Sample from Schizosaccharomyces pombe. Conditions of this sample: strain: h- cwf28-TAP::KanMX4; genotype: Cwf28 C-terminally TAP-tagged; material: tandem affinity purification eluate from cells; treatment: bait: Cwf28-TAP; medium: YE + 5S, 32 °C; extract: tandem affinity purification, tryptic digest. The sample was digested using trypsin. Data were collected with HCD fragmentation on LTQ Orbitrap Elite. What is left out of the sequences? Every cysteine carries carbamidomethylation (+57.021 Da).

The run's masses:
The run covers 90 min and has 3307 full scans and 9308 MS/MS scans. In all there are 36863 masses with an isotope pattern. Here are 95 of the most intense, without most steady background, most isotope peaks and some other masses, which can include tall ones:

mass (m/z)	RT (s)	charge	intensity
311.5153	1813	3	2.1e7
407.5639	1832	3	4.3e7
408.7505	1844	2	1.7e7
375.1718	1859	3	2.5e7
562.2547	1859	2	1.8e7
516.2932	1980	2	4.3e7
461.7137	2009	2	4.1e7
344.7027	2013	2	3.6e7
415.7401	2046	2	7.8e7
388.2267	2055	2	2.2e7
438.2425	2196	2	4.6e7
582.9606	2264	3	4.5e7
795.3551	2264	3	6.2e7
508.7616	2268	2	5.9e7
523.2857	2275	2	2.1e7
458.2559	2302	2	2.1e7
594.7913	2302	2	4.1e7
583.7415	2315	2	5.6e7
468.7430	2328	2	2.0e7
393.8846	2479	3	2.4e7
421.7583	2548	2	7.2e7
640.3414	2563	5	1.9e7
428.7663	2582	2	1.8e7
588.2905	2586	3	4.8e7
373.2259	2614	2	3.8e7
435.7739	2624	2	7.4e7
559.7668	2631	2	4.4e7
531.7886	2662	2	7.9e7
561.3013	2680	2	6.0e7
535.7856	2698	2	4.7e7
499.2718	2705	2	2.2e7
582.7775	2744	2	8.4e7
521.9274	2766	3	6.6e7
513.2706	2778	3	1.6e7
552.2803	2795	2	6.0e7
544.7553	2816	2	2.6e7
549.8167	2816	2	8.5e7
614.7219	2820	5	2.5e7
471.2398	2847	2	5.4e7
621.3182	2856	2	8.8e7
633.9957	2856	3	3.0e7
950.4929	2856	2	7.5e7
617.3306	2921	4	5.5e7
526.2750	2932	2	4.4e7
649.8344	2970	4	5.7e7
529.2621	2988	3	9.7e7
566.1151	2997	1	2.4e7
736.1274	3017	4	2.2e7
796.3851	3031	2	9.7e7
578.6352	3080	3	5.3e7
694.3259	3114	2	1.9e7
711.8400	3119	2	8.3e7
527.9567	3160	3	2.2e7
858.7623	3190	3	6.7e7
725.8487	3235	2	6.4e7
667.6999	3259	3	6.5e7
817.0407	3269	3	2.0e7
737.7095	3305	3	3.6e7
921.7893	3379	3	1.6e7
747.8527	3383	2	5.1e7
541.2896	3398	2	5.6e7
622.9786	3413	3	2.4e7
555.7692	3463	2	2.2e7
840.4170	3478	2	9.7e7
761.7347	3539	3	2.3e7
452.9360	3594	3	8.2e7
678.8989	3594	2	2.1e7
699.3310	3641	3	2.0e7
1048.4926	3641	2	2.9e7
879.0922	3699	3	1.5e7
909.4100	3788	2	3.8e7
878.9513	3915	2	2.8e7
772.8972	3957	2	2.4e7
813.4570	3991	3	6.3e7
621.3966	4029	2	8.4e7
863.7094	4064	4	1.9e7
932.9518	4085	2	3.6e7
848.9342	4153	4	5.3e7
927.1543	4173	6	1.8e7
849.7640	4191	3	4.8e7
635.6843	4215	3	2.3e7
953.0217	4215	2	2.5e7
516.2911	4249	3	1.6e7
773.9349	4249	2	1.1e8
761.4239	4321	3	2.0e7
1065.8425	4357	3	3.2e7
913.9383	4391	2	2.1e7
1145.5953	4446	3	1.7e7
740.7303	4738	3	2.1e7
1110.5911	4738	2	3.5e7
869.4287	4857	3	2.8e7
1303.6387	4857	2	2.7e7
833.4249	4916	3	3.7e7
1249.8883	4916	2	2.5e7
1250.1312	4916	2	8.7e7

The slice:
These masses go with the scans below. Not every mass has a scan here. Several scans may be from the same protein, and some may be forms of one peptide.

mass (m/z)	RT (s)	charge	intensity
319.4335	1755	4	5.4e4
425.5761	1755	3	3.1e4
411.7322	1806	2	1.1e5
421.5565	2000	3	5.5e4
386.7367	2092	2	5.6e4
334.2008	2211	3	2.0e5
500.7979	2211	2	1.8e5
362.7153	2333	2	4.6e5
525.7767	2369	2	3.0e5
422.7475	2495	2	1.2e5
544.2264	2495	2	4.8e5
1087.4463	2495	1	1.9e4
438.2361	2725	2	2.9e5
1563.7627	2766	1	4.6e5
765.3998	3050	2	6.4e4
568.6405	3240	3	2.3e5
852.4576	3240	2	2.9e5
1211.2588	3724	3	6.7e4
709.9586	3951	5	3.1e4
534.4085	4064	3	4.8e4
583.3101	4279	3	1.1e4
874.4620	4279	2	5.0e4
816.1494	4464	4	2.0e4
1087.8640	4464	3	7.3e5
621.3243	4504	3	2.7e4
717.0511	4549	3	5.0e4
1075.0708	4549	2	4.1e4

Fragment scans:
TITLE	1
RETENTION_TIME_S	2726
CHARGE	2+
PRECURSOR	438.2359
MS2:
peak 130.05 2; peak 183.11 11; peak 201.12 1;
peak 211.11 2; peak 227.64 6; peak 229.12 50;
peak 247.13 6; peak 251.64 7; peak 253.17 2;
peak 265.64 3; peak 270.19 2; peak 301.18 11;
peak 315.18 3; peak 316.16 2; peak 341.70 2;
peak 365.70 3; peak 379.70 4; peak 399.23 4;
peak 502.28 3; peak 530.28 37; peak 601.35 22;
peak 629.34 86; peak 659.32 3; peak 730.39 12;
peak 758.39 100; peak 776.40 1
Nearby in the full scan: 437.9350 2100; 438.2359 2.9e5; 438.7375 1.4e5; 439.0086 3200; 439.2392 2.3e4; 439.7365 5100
Matched peaks:
| m/z | ion |
|---|---|
| 229.12 | y2-H2O |
| 247.13 | y2 |
| 253.17 | b2-NH3 |
| 265.64 | b4++ |
| 270.19 | b2 |
| 315.18 | b5++ |
| 379.70 | b6++ |
| 399.23 | b3 |
| 502.28 | a4 |
| 530.28 | b4 |
| 601.35 | a5 |
| 629.34 | b5 |
| 730.39 | a6 |
| 758.39 | b6 |
Peptide candidates:
1. LREMVEV: 99%
Protein: Large ribosomal subunit protein eL43A (rpl4301, Q9HGL8) (or a close relative)

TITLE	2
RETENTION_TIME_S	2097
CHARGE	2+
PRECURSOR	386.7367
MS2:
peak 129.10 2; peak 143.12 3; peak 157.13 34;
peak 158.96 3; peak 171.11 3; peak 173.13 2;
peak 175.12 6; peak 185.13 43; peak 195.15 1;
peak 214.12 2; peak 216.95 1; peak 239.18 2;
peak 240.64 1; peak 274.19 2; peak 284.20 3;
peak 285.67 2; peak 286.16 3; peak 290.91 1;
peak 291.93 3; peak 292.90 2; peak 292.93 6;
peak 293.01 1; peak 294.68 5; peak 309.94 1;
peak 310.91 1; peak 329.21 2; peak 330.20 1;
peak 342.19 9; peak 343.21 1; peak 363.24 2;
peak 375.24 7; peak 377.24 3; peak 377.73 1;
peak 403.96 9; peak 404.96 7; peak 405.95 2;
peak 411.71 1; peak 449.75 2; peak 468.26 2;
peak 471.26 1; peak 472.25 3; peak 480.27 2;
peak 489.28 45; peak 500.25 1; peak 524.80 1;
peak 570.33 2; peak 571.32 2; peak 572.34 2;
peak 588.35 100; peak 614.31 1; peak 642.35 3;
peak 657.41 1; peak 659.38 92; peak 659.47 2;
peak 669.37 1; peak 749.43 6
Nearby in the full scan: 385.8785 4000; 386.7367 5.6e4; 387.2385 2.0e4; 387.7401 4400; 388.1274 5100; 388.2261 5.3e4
Matched peaks:
| m/z | ion |
|---|---|
| 143.12 | internal AV-CO |
| 157.13 | a2 |
| 171.11 | internal AV |
| 175.12 | y1 |
| 185.13 | b2 |
| 214.12 | internal VN |
| 274.19 | y2 |
| 284.20 | b3 |
| 285.67 | y5-H2O++ |
| 286.16 | y5-NH3++ |
| 294.68 | y5++ |
| 330.20 | y6++ |
| 375.24 | y3 |
| 377.73 | p-H2O++ |
| 472.25 | y4-NH3 |
| 489.28 | y4 |
| 570.33 | y5-H2O |
| 571.32 | y5-NH3 |
| 588.35 | y5 |
| 642.35 | y6-NH3 |
| 659.38 | y6 |
Peptide candidates:
1. IAVNTVR: 99%
Protein: Deadenylation-dependent mRNA-decapping factor pdc2 (pdc2, O42958)

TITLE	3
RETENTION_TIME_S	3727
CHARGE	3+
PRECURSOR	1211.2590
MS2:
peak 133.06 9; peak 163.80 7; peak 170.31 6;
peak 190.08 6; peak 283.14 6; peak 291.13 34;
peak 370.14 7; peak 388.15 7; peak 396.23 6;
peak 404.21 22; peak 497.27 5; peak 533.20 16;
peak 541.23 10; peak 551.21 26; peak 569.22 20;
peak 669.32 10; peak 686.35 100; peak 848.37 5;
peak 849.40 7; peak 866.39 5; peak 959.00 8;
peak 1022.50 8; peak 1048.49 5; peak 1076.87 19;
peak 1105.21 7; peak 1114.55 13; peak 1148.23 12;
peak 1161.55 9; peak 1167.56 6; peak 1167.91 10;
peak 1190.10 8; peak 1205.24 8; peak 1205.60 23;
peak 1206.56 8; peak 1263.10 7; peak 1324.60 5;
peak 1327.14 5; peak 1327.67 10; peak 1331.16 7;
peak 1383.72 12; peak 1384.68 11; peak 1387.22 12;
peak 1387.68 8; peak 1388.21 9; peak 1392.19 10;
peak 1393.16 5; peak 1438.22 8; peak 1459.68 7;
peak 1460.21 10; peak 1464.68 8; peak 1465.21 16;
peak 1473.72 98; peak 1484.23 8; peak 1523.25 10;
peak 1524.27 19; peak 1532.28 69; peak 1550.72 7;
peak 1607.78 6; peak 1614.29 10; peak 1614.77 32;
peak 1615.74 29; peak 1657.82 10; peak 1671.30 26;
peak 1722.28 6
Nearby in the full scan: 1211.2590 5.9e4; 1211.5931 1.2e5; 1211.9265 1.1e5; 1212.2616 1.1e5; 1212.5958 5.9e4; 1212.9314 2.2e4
Matched peaks: none made
Peptide candidates: unassigned

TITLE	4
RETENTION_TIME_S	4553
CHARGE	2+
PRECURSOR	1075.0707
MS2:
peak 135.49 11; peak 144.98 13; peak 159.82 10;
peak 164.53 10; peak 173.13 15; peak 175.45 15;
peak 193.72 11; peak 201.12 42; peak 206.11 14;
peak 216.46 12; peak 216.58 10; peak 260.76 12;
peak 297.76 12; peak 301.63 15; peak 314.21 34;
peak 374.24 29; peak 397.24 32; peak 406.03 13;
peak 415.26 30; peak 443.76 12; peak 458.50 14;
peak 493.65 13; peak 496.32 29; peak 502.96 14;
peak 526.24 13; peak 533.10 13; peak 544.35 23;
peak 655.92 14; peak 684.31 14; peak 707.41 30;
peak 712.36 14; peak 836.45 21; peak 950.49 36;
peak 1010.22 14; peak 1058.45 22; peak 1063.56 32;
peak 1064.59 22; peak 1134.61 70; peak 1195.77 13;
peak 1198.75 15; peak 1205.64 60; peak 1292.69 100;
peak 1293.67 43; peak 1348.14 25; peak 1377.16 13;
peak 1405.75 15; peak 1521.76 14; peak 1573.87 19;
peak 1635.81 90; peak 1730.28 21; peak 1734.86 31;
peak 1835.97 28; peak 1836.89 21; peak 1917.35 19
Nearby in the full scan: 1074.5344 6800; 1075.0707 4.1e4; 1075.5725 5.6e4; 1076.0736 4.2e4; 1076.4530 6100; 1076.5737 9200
Matched peaks:
| m/z | ion |
|---|---|
| 173.13 | a2 |
| 201.12 | b2 |
| 314.21 | b3 |
| 374.24 | y3 |
| 397.24 | b4-H2O |
| 415.26 | b4 |
| 496.32 | b5-H2O |
| 544.35 | y5 |
| 707.41 | y6 |
| 836.45 | y7 |
| 950.49 | y8 |
| 1063.56 | y9 |
| 1134.61 | y10 |
| 1205.64 | y11 |
| 1292.69 | y12 |
| 1405.75 | y13 |
| 1635.81 | y15 |
| 1734.86 | y16 |
| 1835.97 | y17 |
Peptide candidates:
1. TVLTVDDLSAALNEYGINLK: 99%
Protein: SAGA complex/transcription factor TFIID complex subunit Taf10 (taf10, O60171)

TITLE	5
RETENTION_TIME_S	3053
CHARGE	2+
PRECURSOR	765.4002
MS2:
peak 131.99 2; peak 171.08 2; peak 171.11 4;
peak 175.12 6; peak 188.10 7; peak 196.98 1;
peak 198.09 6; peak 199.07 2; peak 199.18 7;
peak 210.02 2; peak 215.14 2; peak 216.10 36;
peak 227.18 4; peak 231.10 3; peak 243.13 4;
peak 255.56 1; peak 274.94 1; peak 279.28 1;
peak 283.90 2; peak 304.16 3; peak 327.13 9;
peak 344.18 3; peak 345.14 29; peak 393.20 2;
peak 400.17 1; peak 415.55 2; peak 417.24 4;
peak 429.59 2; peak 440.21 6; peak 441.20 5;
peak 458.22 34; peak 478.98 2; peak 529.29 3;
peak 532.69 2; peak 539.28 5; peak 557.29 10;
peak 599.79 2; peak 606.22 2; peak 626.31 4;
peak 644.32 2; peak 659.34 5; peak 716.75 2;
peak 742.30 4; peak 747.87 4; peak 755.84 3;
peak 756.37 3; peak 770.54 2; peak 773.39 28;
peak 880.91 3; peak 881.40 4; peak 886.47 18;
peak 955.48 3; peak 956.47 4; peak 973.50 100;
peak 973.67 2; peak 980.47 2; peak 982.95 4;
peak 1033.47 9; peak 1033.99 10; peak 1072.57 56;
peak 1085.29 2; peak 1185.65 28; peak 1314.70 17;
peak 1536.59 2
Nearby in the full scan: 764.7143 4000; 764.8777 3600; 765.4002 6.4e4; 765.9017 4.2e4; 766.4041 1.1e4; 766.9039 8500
Matched peaks:
| m/z | ion |
|---|---|
| 175.12 | y1 |
| 188.10 | a2 |
| 198.09 | b2-H2O |
| 199.07 | b2-NH3 |
| 215.14 | internal EL-CO |
| 216.10 | b2 |
| 231.10 | internal TE |
| 243.13 | internal EL |
| 304.16 | y2 |
| 327.13 | b3-H2O |
| 344.18 | internal TEL |
| 345.14 | b3 |
| 417.24 | y3 |
| 440.21 | b4-H2O |
| 441.20 | b4-NH3 |
| 458.22 | b4 |
| 539.28 | b5-H2O |
| 557.29 | b5 |
| 626.31 | b6-H2O |
| 644.32 | b6 |
| 659.34 | y5 |
| 756.37 | y6-NH3 |
| 773.39 | y6 |
| 886.47 | y7 |
| 956.47 | y8-NH3 |
| 973.50 | y8 |
| 1072.57 | y9 |
| 1185.65 | y10 |
| 1314.70 | y11 |
Peptide candidates:
1. NTELVSLNNQLER: 99%
Protein: Probable Rho-type GTPase-activating protein 4 (rga4, O74360)

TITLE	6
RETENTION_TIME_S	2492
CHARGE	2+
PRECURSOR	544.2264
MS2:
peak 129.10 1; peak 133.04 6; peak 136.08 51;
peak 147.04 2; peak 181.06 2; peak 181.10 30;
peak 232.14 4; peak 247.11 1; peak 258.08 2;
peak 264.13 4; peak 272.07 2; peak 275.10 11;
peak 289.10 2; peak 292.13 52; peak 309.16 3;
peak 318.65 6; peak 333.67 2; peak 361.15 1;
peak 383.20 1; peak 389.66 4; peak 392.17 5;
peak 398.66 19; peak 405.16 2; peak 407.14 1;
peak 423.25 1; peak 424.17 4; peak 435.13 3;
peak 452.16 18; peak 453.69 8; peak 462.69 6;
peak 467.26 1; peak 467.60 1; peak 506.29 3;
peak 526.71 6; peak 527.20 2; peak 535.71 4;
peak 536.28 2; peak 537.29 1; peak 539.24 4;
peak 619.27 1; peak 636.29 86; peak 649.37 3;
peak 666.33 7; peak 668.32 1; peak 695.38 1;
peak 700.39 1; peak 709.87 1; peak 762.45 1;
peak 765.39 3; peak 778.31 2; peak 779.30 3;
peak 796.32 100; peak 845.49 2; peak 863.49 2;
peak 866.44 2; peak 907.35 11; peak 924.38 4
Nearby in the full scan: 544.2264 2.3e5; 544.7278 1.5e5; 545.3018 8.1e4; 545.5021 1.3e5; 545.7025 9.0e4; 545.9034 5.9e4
Matched peaks:
| m/z | ion |
|---|---|
| 133.04 | C(cam) immonium |
| 136.08 | Y immonium |
| 232.14 | y2 |
| 264.13 | a2 |
| 275.10 | b2-NH3 |
| 289.10 | internal QC |
| 292.13 | b2 |
| 318.65 | y5++ |
| 392.17 | y3 |
| 398.66 | y6++ |
| 405.16 | internal CPF |
| 424.17 | a3 |
| 435.13 | b3-NH3 |
| 452.16 | b3 |
| 462.69 | y7++ |
| 535.71 | p-NH3++ |
| 539.24 | y4 |
| 619.27 | y5-NH3 |
| 636.29 | y5 |
| 779.30 | y6-NH3 |
| 796.32 | y6 |
| 907.35 | y7-NH3 |
| 924.38 | y7 |
Peptide candidates:
1. YQCPFCGR: 99%
Protein: Large ribosomal subunit protein eL43A (rpl4301, Q9HGL8) (or a close relative)

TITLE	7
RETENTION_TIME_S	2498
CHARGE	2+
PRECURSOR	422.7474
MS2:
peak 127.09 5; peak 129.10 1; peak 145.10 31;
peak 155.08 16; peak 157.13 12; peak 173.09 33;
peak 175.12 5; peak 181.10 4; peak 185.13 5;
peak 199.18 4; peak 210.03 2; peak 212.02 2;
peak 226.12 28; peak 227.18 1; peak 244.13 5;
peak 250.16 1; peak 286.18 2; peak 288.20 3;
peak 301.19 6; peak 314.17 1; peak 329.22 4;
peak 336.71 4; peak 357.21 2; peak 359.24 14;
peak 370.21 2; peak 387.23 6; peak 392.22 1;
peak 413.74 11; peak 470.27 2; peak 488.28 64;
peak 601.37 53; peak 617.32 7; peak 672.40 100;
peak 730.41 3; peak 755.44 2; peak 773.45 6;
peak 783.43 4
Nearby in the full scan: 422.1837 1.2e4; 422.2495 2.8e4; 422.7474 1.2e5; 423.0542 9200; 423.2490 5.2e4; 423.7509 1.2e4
Matched peaks:
| m/z | ion |
|---|---|
| 145.10 | a2 |
| 155.08 | b2-H2O |
| 157.13 | internal AI-CO |
| 173.09 | b2 |
| 175.12 | y1 |
| 185.13 | internal AI |
| 226.12 | b3-H2O |
| 244.13 | b3 |
| 286.18 | internal TAI |
| 288.20 | y2 |
| 301.19 | y5++ |
| 314.17 | internal AIE |
| 329.22 | a4 |
| 336.71 | y6++ |
| 357.21 | b4 |
| 359.24 | y3 |
| 387.23 | y7++ |
| 413.74 | p-H2O++ |
| 470.27 | y4-H2O |
| 488.28 | y4 |
| 601.37 | y5 |
| 672.40 | y6 |
| 755.44 | y7-H2O |
| 773.45 | y7 |
Peptide candidates:
1. ATAIEALR: 99%
Protein: Large ribosomal subunit protein uL16A (rpl1001, Q09127) (or a close relative)

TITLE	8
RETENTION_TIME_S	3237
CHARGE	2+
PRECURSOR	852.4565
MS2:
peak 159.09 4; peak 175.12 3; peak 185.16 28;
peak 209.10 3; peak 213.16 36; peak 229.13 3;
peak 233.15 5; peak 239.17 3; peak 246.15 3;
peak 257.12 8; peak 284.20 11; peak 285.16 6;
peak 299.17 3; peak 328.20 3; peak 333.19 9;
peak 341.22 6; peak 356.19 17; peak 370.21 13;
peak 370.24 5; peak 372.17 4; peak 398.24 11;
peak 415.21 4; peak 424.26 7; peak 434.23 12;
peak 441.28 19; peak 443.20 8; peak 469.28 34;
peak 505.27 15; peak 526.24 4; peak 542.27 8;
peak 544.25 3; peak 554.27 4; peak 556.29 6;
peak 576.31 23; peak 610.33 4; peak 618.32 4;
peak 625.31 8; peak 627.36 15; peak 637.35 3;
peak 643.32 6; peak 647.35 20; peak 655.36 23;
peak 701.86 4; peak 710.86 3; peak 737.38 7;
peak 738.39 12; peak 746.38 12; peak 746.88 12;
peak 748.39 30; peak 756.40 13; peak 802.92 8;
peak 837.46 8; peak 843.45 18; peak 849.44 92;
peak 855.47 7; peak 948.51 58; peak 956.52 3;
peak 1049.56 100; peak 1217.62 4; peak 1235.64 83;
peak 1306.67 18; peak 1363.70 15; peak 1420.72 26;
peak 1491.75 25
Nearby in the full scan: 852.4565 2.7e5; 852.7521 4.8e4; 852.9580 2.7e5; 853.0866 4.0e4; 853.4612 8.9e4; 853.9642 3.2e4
Matched peaks:
| m/z | ion |
|---|---|
| 159.09 | W immonium |
| 175.12 | y1 |
| 185.16 | a2 |
| 213.16 | b2 |
| 229.13 | y2-NH3 |
| 246.15 | y2 |
| 257.12 | internal AGGA |
| 284.20 | b3 |
| 299.17 | internal LAGG |
| 333.19 | y3 |
| 341.22 | b4 |
| 370.24 | a5 |
| 372.17 | internal GGAW |
| 398.24 | b5 |
| 434.23 | y4 |
| 441.28 | a6 |
| 469.28 | b6 |
| 505.27 | y5 |
| 576.31 | y6 |
| 618.32 | y12++ |
| 627.36 | a7 |
| 637.35 | b7-H2O |
| 647.35 | y7 |
| 655.36 | b7 |
| 701.86 | y15-H2O++ |
| 710.86 | y15++ |
| 737.38 | y16-H2O++ |
| 738.39 | b8-H2O |
| 746.38 | y16++ |
| 746.88 | y16++ M+1 |
| 748.39 | y8 |
| 756.40 | b8 |
| 802.92 | y17++ |
| 837.46 | b9-H2O |
| 843.45 | p-H2O++ |
| 849.44 | y9 |
| 855.47 | b9 |
| 948.51 | y10 |
| 956.52 | b10 |
| 1049.56 | y11 |
| 1217.62 | y12-H2O |
| 1235.64 | y12 |
| 1306.67 | y13 |
| 1363.70 | y14 |
| 1420.72 | y15 |
| 1491.75 | y16 |
Peptide candidates:
1. VLAGGAWTVTTAAATSAR: 99%
Protein: Large ribosomal subunit protein eL43A (rpl4301, Q9HGL8)

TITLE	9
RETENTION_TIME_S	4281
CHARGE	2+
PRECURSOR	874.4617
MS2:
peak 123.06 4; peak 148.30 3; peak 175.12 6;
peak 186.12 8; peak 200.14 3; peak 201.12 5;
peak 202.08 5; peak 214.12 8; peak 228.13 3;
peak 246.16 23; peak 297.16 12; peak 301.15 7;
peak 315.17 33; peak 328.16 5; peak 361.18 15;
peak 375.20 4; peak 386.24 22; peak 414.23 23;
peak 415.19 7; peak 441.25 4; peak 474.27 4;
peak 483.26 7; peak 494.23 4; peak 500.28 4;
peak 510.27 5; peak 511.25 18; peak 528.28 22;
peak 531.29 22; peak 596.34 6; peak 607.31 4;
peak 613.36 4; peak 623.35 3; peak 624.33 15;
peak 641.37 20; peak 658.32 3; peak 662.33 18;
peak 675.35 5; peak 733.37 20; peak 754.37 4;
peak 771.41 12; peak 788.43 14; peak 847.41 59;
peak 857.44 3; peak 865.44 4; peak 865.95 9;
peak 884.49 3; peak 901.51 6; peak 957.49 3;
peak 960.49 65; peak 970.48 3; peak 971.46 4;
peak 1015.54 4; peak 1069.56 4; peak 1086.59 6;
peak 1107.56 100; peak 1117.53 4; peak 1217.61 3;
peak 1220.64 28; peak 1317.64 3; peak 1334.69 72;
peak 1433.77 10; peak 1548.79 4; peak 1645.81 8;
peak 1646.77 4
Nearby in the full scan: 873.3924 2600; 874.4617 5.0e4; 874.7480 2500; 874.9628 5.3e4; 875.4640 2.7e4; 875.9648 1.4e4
Matched peaks:
| m/z | ion |
|---|---|
| 175.12 | y1 |
| 186.12 | internal NV-CO |
| 200.14 | internal NL-CO |
| 201.12 | b2 |
| 202.08 | internal SN |
| 214.12 | internal NV |
| 228.13 | internal NL |
| 246.16 | y2 |
| 297.16 | b3-H2O |
| 301.15 | internal SNV |
| 315.17 | b3 |
| 328.16 | internal NVN |
| 361.18 | y3 |
| 375.20 | internal NLF |
| 386.24 | a4 |
| 414.23 | b4 |
| 415.19 | internal SNVN |
| 441.25 | internal NVNL |
| 474.27 | y4 |
| 500.28 | a5 |
| 510.27 | b5-H2O |
| 511.25 | b5-NH3 |
| 528.28 | b5 |
| 531.29 | y5 |
| 613.36 | a6 |
| 623.35 | b6-H2O |
| 624.33 | b6-NH3 |
| 641.37 | b6 |
| 662.33 | y6 |
| 733.37 | y7 |
| 771.41 | b7-NH3 |
| 788.43 | b7 |
| 847.41 | y8 |
| 865.95 | p-NH3++ |
| 884.49 | b8-NH3 |
| 901.51 | b8 |
| 960.49 | y9 |
| 1069.56 | b10-NH3 |
| 1086.59 | b10 |
| 1107.56 | y10 |
| 1220.64 | y11 |
| 1334.69 | y12 |
| 1433.77 | y13 |
Peptide candidates:
1. ISNVNLFLNAMGLDAR: 99%
Protein: Deadenylation-dependent mRNA-decapping factor pdc2 (pdc2, O42958)

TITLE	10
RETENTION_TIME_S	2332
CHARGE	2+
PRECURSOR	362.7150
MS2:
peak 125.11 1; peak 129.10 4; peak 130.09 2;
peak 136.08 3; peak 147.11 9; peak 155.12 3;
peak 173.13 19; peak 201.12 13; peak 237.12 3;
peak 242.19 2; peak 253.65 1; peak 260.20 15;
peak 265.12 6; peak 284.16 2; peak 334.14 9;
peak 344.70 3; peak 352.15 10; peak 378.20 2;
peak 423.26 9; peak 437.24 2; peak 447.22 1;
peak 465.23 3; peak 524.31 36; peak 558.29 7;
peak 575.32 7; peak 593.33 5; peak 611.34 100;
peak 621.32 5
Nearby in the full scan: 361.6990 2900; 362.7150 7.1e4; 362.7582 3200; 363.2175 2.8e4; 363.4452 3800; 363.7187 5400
Matched peaks: none made
Peptide candidates: unidentified

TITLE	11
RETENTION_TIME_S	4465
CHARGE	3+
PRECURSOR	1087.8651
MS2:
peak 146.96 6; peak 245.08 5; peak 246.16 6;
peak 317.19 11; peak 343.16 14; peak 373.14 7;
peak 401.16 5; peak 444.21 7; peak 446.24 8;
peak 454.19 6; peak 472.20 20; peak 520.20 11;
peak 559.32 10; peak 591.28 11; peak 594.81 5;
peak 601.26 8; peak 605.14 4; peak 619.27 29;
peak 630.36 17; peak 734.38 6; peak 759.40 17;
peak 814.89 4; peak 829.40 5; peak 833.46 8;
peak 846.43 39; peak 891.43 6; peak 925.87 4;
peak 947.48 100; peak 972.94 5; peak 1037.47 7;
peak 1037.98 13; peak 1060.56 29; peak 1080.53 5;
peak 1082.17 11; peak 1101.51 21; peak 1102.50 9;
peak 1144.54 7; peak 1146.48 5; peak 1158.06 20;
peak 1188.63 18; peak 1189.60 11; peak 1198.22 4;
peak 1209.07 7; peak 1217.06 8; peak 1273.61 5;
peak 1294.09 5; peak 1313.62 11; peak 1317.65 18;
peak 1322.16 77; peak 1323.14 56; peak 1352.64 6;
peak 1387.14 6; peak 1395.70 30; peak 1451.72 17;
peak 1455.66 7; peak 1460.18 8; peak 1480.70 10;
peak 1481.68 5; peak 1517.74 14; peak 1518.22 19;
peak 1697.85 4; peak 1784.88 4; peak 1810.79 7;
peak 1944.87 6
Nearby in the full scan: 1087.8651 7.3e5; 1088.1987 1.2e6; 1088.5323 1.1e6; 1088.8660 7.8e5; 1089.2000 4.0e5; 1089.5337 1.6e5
Matched peaks:
| m/z | ion |
|---|---|
| 245.08 | internal DE |
| 246.16 | y2 |
| 317.19 | y3 |
| 343.16 | b4 |
| 401.16 | internal GVDE |
| 444.21 | a5 |
| 446.24 | y4 |
| 454.19 | b5-H2O |
| 472.20 | b5 |
| 559.32 | y5 |
| 591.28 | a6 |
| 594.81 | y11++ |
| 601.26 | b6-H2O |
| 619.27 | b6 |
| 630.36 | y6 |
| 759.40 | y7 |
| 829.40 | b8 |
| 846.43 | y8 |
| 891.43 | b16++ |
| 947.48 | y9 |
| 972.94 | b17++ |
| 1037.47 | b18++ |
| 1037.98 | b18++ M+1 |
| 1060.56 | y10 |
| 1080.53 | y19++ |
| 1082.17 | p-NH3+++ |
| 1101.51 | b19++ |
| 1158.06 | b20++ |
| 1188.63 | y11 |
| 1273.61 | y22++ |
| 1313.62 | y23-NH3++ |
| 1317.65 | y12 |
| 1322.16 | y23++ |
| 1352.64 | b12 |
| 1395.70 | y24++ |
| 1451.72 | b13 |
| 1480.70 | y13 |
| 1517.74 | y26++ |
Peptide candidates:
1. AGVDEFPLCIHLVSNEYEQITSEALEAAR: 99%
Protein: Large ribosomal subunit protein uL16A (rpl1001, Q09127) (or a close relative)

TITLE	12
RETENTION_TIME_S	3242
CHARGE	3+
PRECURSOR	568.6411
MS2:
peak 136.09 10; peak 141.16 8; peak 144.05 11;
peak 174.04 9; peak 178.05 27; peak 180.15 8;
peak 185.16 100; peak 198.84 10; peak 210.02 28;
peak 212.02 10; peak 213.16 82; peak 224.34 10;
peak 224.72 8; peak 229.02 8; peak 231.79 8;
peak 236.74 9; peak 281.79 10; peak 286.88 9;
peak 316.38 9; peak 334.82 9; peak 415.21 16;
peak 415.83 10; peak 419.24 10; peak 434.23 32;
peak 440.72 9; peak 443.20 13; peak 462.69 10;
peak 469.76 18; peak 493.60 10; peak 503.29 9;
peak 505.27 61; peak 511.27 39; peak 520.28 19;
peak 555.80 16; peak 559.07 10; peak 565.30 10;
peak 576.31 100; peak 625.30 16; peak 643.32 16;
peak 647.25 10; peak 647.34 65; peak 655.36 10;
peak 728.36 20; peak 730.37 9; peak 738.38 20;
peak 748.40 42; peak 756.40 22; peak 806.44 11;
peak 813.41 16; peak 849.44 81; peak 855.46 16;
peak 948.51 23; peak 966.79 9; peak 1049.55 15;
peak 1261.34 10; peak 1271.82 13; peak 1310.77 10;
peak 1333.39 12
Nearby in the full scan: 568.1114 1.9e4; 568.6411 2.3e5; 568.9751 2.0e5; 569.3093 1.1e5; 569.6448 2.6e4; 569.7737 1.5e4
The same neutral mass as scan 8, at another charge and at about the same time. The peaks in common include scan 8's y4, y5, y6, y7, y8, y9, y10 and y11.
Matched peaks:
| m/z | ion |
|---|---|
| 185.16 | a2 |
| 213.16 | b2 |
| 434.23 | y4 |
| 505.27 | y5 |
| 576.31 | y6 |
| 647.34 | y7 |
| 655.36 | b7 |
| 730.37 | y8-H2O |
| 738.38 | b8-H2O |
| 748.40 | y8 |
| 756.40 | b8 |
| 849.44 | y9 |
| 855.46 | b9 |
| 948.51 | y10 |
| 1049.55 | y11 |
Peptide candidates:
1. VLAGGAWTVTTAAATSAR: 99%
Protein: Large ribosomal subunit protein eL43A (rpl4301, Q9HGL8)

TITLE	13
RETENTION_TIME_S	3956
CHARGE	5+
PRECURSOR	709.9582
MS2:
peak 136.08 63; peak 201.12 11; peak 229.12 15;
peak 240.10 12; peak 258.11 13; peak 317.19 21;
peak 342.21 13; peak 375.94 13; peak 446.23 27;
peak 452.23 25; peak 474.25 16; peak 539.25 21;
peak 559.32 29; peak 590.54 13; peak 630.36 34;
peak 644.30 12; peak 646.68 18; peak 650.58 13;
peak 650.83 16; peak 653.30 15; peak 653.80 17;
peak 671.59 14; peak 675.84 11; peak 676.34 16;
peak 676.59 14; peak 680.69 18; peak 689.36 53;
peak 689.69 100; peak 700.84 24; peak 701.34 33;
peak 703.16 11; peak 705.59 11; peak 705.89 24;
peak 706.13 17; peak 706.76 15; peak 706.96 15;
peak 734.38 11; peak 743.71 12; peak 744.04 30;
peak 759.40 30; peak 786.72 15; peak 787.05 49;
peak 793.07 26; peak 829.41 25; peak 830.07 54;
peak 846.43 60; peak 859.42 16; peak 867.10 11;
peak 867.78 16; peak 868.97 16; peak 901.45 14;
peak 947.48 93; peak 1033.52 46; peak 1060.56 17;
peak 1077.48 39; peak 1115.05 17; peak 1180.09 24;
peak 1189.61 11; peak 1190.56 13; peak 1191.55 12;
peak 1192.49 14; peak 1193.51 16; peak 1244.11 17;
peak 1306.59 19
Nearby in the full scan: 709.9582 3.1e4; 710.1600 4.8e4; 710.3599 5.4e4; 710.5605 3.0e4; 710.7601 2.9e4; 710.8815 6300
Compared with scan 11, this peptide measures about 284.18 Da heavier. Recurring here: that scan's y3, y4, y5, y6, y7, y8, y9 and y10. Shifted by that mass, divided by the ion's charge: scan 11's b16++ to 1033.52 (b18++ here), b17++ to 1115.05 (b19++ here).
Matched peaks:
| m/z | ion |
|---|---|
| 136.08 | Y immonium |
| 240.10 | internal EQ-H2O |
| 258.11 | internal EQ |
| 317.19 | y3 |
| 446.23 | y4 |
| 452.23 | b8++ |
| 474.25 | y9++ |
| 559.32 | y5 |
| 630.36 | y6 |
| 650.83 | y12-NH3++ |
| 689.36 | b18+++ |
| 689.69 | b18+++ M+1 |
| 743.71 | b19+++ |
| 744.04 | b19+++ M+1 |
| 759.40 | y7 |
| 786.72 | b20+++ |
| 829.41 | b21+++ |
| 846.43 | y8 |
| 867.10 | b22+++ |
| 947.48 | y9 |
| 1033.52 | b18++ |
| 1060.56 | y10 |
| 1115.05 | b19++ |
Peptide candidates:
1. KRAGVDEFPLCIHLVSNEYEQITSEALEAAR: 90%
Protein: Large ribosomal subunit protein uL16A (rpl1001, Q09127) (or a close relative)

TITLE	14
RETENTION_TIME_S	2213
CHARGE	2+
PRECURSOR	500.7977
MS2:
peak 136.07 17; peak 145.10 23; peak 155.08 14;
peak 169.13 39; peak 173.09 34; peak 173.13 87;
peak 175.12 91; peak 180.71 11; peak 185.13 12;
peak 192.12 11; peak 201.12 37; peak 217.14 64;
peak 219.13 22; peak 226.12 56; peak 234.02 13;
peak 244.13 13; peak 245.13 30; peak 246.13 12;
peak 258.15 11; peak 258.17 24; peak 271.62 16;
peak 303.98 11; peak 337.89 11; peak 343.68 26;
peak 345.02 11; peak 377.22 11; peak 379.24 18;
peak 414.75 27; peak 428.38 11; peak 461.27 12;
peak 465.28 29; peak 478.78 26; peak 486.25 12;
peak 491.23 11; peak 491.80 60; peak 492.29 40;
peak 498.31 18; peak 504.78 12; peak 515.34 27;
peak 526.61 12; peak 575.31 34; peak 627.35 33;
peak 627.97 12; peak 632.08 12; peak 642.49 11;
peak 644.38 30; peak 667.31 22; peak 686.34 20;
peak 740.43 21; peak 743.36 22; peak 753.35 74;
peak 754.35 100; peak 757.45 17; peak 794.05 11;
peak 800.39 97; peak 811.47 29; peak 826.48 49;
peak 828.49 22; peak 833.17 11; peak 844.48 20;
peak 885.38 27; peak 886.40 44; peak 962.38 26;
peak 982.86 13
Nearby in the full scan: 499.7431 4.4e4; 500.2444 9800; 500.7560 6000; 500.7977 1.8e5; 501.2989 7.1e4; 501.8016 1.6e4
Compared with scan 7, this peptide measures about 156.10 Da heavier. The peaks in common include that scan's b2, b3 and y1. Moved by the same mass, divided by the ion's charge: that scan's y3 to 515.34 (y4 here), y4 to 644.38 (y5 here), y5++ to 379.24 (y6++ here), y6++ to 414.75 (y7++ here), y7++ to 465.28 (y8++ here).
Matched peaks:
| m/z | ion |
|---|---|
| 145.10 | a2 |
| 155.08 | b2-H2O |
| 173.09 | b2 |
| 175.12 | y1 |
| 226.12 | b3-H2O |
| 244.13 | b3 |
| 258.17 | y4++ |
| 379.24 | y6++ |
| 414.75 | y7++ |
| 465.28 | y8++ |
| 486.25 | b5 |
| 491.80 | p-H2O++ |
| 492.29 | p-NH3++ |
| 498.31 | y4-NH3 |
| 515.34 | y4 |
| 627.35 | y5-NH3 |
| 644.38 | y5 |
| 811.47 | y7-NH3 |
| 826.48 | b8 |
Peptide candidates:
1. ATAIEALRR: 99%
Protein: Large ribosomal subunit protein uL16A (rpl1001, Q09127) (or a close relative)

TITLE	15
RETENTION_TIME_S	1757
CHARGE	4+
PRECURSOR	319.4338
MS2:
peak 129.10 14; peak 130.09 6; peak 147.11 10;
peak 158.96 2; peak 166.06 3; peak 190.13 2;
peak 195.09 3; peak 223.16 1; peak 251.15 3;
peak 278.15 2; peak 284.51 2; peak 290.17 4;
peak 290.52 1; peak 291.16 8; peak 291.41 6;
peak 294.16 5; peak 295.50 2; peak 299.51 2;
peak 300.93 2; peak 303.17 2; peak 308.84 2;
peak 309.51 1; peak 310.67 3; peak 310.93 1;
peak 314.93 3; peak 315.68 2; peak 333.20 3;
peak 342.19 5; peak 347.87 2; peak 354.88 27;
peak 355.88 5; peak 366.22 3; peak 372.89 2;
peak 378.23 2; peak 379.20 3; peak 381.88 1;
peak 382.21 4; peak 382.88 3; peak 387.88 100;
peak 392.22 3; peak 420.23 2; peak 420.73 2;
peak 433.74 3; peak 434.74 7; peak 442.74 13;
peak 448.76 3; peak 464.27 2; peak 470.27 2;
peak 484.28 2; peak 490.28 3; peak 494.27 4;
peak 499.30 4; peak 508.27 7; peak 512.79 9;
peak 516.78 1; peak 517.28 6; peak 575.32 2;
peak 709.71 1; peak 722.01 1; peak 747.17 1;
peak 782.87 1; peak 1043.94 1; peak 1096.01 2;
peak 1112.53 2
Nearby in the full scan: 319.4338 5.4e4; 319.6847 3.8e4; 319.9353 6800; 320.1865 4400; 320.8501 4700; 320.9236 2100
Matched peaks:
| m/z | ion |
|---|---|
| 129.10 | y1-H2O |
| 130.09 | y1-NH3 |
| 147.11 | y1 |
| 195.09 | internal HG |
| 223.16 | a2 |
| 251.15 | b2 |
| 278.15 | y2 |
| 290.17 | y7+++ |
| 291.16 | y10++++ |
| 291.41 | y10++++ M+1 |
| 299.51 | b8+++ |
| 314.93 | p-H2O++++ |
| 333.20 | b9+++ |
| 342.19 | y9+++ |
| 366.22 | y6++ |
| 379.20 | y3 |
| 387.88 | y10+++ |
| 434.74 | y7++ |
| 448.76 | b8++ |
| 484.28 | y8++ |
| 490.28 | b9-H2O++ |
| 499.30 | b9++ |
| 512.79 | y9++ |
| 575.32 | y5 |
Peptide candidates:
1. IHGVHRPVTMK: 99%
Protein: Iron-sensing transcriptional repressor (fep1, Q10134)

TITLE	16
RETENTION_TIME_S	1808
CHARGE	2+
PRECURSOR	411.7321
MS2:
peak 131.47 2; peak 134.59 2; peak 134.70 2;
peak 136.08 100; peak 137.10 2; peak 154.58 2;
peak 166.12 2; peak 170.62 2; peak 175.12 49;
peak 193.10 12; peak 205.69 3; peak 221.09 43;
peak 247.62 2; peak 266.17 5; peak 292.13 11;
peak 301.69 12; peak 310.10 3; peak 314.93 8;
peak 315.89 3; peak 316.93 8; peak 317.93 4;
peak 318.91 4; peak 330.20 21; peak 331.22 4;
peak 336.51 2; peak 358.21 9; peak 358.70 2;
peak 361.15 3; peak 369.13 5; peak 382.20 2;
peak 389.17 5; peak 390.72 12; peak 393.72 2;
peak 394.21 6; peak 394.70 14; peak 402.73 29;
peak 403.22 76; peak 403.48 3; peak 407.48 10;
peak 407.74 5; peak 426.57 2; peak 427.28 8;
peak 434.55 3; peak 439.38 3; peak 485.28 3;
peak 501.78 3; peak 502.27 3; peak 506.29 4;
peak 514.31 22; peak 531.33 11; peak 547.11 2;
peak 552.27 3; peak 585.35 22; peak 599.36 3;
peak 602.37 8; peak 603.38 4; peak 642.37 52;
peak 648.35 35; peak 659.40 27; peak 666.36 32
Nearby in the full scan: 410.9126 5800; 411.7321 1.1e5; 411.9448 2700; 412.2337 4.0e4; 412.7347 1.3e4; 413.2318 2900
Matched peaks:
| m/z | ion |
|---|---|
| 136.08 | Y immonium |
| 175.12 | y1 |
| 193.10 | a2 |
| 221.09 | b2 |
| 266.17 | y4++ |
| 292.13 | b3 |
| 301.69 | y5++ |
| 330.20 | y6++ |
| 331.22 | y2 |
| 361.15 | b4-H2O |
| 402.73 | p-H2O++ |
| 403.22 | p-NH3++ |
| 427.28 | y3-NH3 |
| 514.31 | y4-NH3 |
| 531.33 | y4 |
| 585.35 | y5-NH3 |
| 602.37 | y5 |
| 642.37 | y6-NH3 |
| 648.35 | b6 |
| 659.40 | y6 |
Peptide candidates:
1. YGASLRR: 95%
Protein: Large ribosomal subunit protein eL43A (rpl4301, Q9HGL8) (or a close relative)

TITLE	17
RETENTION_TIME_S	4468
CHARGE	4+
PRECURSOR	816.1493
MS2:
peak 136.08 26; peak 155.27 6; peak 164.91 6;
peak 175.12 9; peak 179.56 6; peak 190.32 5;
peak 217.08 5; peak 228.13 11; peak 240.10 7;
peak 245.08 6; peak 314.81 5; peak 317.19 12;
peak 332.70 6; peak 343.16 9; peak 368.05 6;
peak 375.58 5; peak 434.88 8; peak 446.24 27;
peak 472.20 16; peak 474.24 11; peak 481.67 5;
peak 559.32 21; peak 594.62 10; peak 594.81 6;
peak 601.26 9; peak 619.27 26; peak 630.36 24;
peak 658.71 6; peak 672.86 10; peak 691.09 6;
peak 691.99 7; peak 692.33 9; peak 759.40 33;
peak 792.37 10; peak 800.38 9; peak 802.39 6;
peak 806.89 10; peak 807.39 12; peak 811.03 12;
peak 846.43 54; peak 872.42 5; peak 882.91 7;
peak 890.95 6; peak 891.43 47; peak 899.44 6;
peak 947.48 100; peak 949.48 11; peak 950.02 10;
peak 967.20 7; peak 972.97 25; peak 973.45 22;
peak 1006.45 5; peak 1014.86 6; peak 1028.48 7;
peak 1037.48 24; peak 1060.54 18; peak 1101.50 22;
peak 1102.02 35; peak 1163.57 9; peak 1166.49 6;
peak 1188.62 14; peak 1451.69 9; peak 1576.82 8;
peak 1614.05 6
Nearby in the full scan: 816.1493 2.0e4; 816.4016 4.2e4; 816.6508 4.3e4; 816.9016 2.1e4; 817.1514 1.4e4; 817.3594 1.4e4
The same neutral mass as scan 11, at another charge and at about the same time. The peaks in common include scan 11's y5, y6, y7, y8, y9, y10, y11 and y11++.
Matched peaks:
| m/z | ion |
|---|---|
| 136.08 | Y immonium |
| 175.12 | y1 |
| 217.08 | internal SE |
| 228.13 | b3 |
| 245.08 | internal DE |
| 317.19 | y3 |
| 343.16 | b4 |
| 446.24 | y4 |
| 472.20 | b5 |
| 474.24 | y9++ |
| 559.32 | y5 |
| 594.81 | y11++ |
| 601.26 | b6-H2O |
| 619.27 | b6 |
| 630.36 | y6 |
| 759.40 | y7 |
| 846.43 | y8 |
| 882.91 | b16-NH3++ |
| 891.43 | b16++ |
| 947.48 | y9 |
| 972.97 | b17++ |
| 1028.48 | b18-H2O++ |
| 1037.48 | b18++ |
| 1060.54 | y10 |
| 1101.50 | b19++ |
| 1188.62 | y11 |
| 1451.69 | y25-NH3++ |
Peptide candidates:
1. AGVDEFPLCIHLVSNEYEQITSEALEAAR: 99%
Protein: Large ribosomal subunit protein uL16A (rpl1001, Q09127) (or a close relative)

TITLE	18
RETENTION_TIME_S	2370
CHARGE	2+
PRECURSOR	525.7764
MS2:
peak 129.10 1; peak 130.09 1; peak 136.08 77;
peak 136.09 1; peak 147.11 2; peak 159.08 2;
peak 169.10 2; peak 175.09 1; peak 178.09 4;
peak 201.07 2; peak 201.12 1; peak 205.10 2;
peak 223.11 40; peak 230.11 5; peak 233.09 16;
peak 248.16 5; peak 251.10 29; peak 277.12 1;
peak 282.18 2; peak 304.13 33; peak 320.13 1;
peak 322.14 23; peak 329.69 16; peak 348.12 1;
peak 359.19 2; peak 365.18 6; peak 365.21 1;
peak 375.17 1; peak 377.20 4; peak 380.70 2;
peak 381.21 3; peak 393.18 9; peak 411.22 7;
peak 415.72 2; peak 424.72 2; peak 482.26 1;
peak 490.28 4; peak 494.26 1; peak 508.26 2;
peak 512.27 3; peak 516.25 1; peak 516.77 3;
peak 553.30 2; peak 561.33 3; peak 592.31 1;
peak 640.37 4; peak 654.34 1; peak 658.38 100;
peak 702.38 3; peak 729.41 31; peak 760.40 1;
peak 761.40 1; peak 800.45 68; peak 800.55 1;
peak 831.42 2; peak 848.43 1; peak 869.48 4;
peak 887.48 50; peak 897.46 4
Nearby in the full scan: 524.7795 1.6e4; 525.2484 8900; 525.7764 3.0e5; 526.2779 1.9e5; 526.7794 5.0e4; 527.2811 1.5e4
Matched peaks:
| m/z | ion |
|---|---|
| 129.10 | y1-H2O |
| 130.09 | y1-NH3 |
| 136.08 | Y immonium |
| 147.11 | y1 |
| 159.08 | internal SA |
| 169.10 | internal AP |
| 223.11 | a2 |
| 230.11 | internal SAA |
| 233.09 | b2-H2O |
| 248.16 | y2 |
| 251.10 | b2 |
| 282.18 | internal PAL |
| 304.13 | b3-H2O |
| 322.14 | b3 |
| 329.69 | y6++ |
| 359.19 | y3-H2O |
| 365.21 | y7++ |
| 375.17 | b4-H2O |
| 377.20 | y3 |
| 393.18 | b4 |
| 411.22 | internal PALE |
| 490.28 | y4 |
| 512.27 | internal PALET |
| 516.77 | p-H2O++ |
| 561.33 | y5 |
| 640.37 | y6-H2O |
| 658.38 | y6 |
| 729.41 | y7 |
| 800.45 | y8 |
| 869.48 | y9-H2O |
| 887.48 | y9 |
Peptide candidates:
1. YSAAPALETK: 99%
Protein: Large ribosomal subunit protein uL22B (rpl1702, O59794)

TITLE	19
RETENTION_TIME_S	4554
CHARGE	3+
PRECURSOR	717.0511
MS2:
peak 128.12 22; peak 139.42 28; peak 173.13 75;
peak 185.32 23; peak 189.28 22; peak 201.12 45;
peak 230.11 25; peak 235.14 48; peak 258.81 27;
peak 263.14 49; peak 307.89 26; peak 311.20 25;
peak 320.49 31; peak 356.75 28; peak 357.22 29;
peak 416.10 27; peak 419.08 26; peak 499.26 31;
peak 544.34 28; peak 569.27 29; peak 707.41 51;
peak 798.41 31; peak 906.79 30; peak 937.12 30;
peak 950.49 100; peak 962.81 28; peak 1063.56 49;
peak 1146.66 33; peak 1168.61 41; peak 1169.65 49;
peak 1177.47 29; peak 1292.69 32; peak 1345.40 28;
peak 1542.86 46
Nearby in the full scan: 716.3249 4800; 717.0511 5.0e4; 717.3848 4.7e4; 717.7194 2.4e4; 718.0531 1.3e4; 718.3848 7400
The same neutral mass as scan 4, at another charge and at about the same time. The peaks in common include scan 4's b2, y5, y6, y8, y9 and y12.
Matched peaks:
| m/z | ion |
|---|---|
| 173.13 | a2 |
| 201.12 | b2 |
| 357.22 | y3-NH3 |
| 544.34 | y5 |
| 707.41 | y6 |
| 950.49 | y8 |
| 1063.56 | y9 |
| 1292.69 | y12 |
Peptide candidates:
1. TVLTVDDLSAALNEYGINLK: 90%
Protein: SAGA complex/transcription factor TFIID complex subunit Taf10 (taf10, O60171)

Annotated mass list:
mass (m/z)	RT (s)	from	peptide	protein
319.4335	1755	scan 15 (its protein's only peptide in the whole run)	IHGVHRPVTMK	fep1 (rests on one peptide)
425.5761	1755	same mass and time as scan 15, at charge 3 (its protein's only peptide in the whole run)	IHGVHRPVTMK	fep1 (rests on one peptide)
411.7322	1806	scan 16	YGASLRR	rpl4301 (or a close relative)
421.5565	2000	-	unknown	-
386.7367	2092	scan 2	IAVNTVR	pdc2
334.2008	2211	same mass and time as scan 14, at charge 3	ATAIEALRR	rpl1001 (or a close relative)
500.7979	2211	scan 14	ATAIEALRR	rpl1001 (or a close relative)
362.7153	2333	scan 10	unknown	-
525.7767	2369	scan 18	YSAAPALETK	rpl1702
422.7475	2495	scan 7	ATAIEALR	rpl1001 (or a close relative)
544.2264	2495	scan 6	YQCPFCGR	rpl4301 (or a close relative)
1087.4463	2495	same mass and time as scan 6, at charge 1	YQCPFCGR	rpl4301 (or a close relative)
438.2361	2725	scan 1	LREMVEV	rpl4301 (or a close relative)
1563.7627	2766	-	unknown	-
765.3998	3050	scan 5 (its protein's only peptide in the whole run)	NTELVSLNNQLER	rga4 (rests on one peptide)
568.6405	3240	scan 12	VLAGGAWTVTTAAATSAR	rpl4301
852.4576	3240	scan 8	VLAGGAWTVTTAAATSAR	rpl4301
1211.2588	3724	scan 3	unknown	-
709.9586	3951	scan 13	KRAGVDEFPLCIHLVSNEYEQITSEALEAAR	rpl1001 (or a close relative)
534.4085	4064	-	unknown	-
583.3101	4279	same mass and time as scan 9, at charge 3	ISNVNLFLNAMGLDAR	pdc2
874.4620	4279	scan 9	ISNVNLFLNAMGLDAR	pdc2
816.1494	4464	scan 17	AGVDEFPLCIHLVSNEYEQITSEALEAAR	rpl1001 (or a close relative)
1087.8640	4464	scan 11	AGVDEFPLCIHLVSNEYEQITSEALEAAR	rpl1001 (or a close relative)
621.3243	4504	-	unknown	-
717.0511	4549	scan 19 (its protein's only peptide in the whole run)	TVLTVDDLSAALNEYGINLK	taf10 (rests on one peptide)
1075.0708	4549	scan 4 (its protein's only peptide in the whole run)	TVLTVDDLSAALNEYGINLK	taf10 (rests on one peptide)

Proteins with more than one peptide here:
- Scans 1, 6, 8, 12 and 16: 4 peptides of Large ribosomal subunit protein eL43A (rpl4301, Q9HGL8). These scans cover residues 18-24, 37-44, 65-82 and 88-94 of its 94 residues. 3 of the peptides could also come from a close relative.
- Scans 2 and 9: 2 peptides of Deadenylation-dependent mRNA-decapping factor pdc2 (pdc2, O42958). These scans cover residues 417-423 and 735-750 of its 754 residues.
- Scans 7, 11, 13, 14 and 17: 4 peptides of Large ribosomal subunit protein uL16A (rpl1001, Q09127). These scans cover residues 39-69 and 146-154 of its 221 residues. Each could also come from a close relative.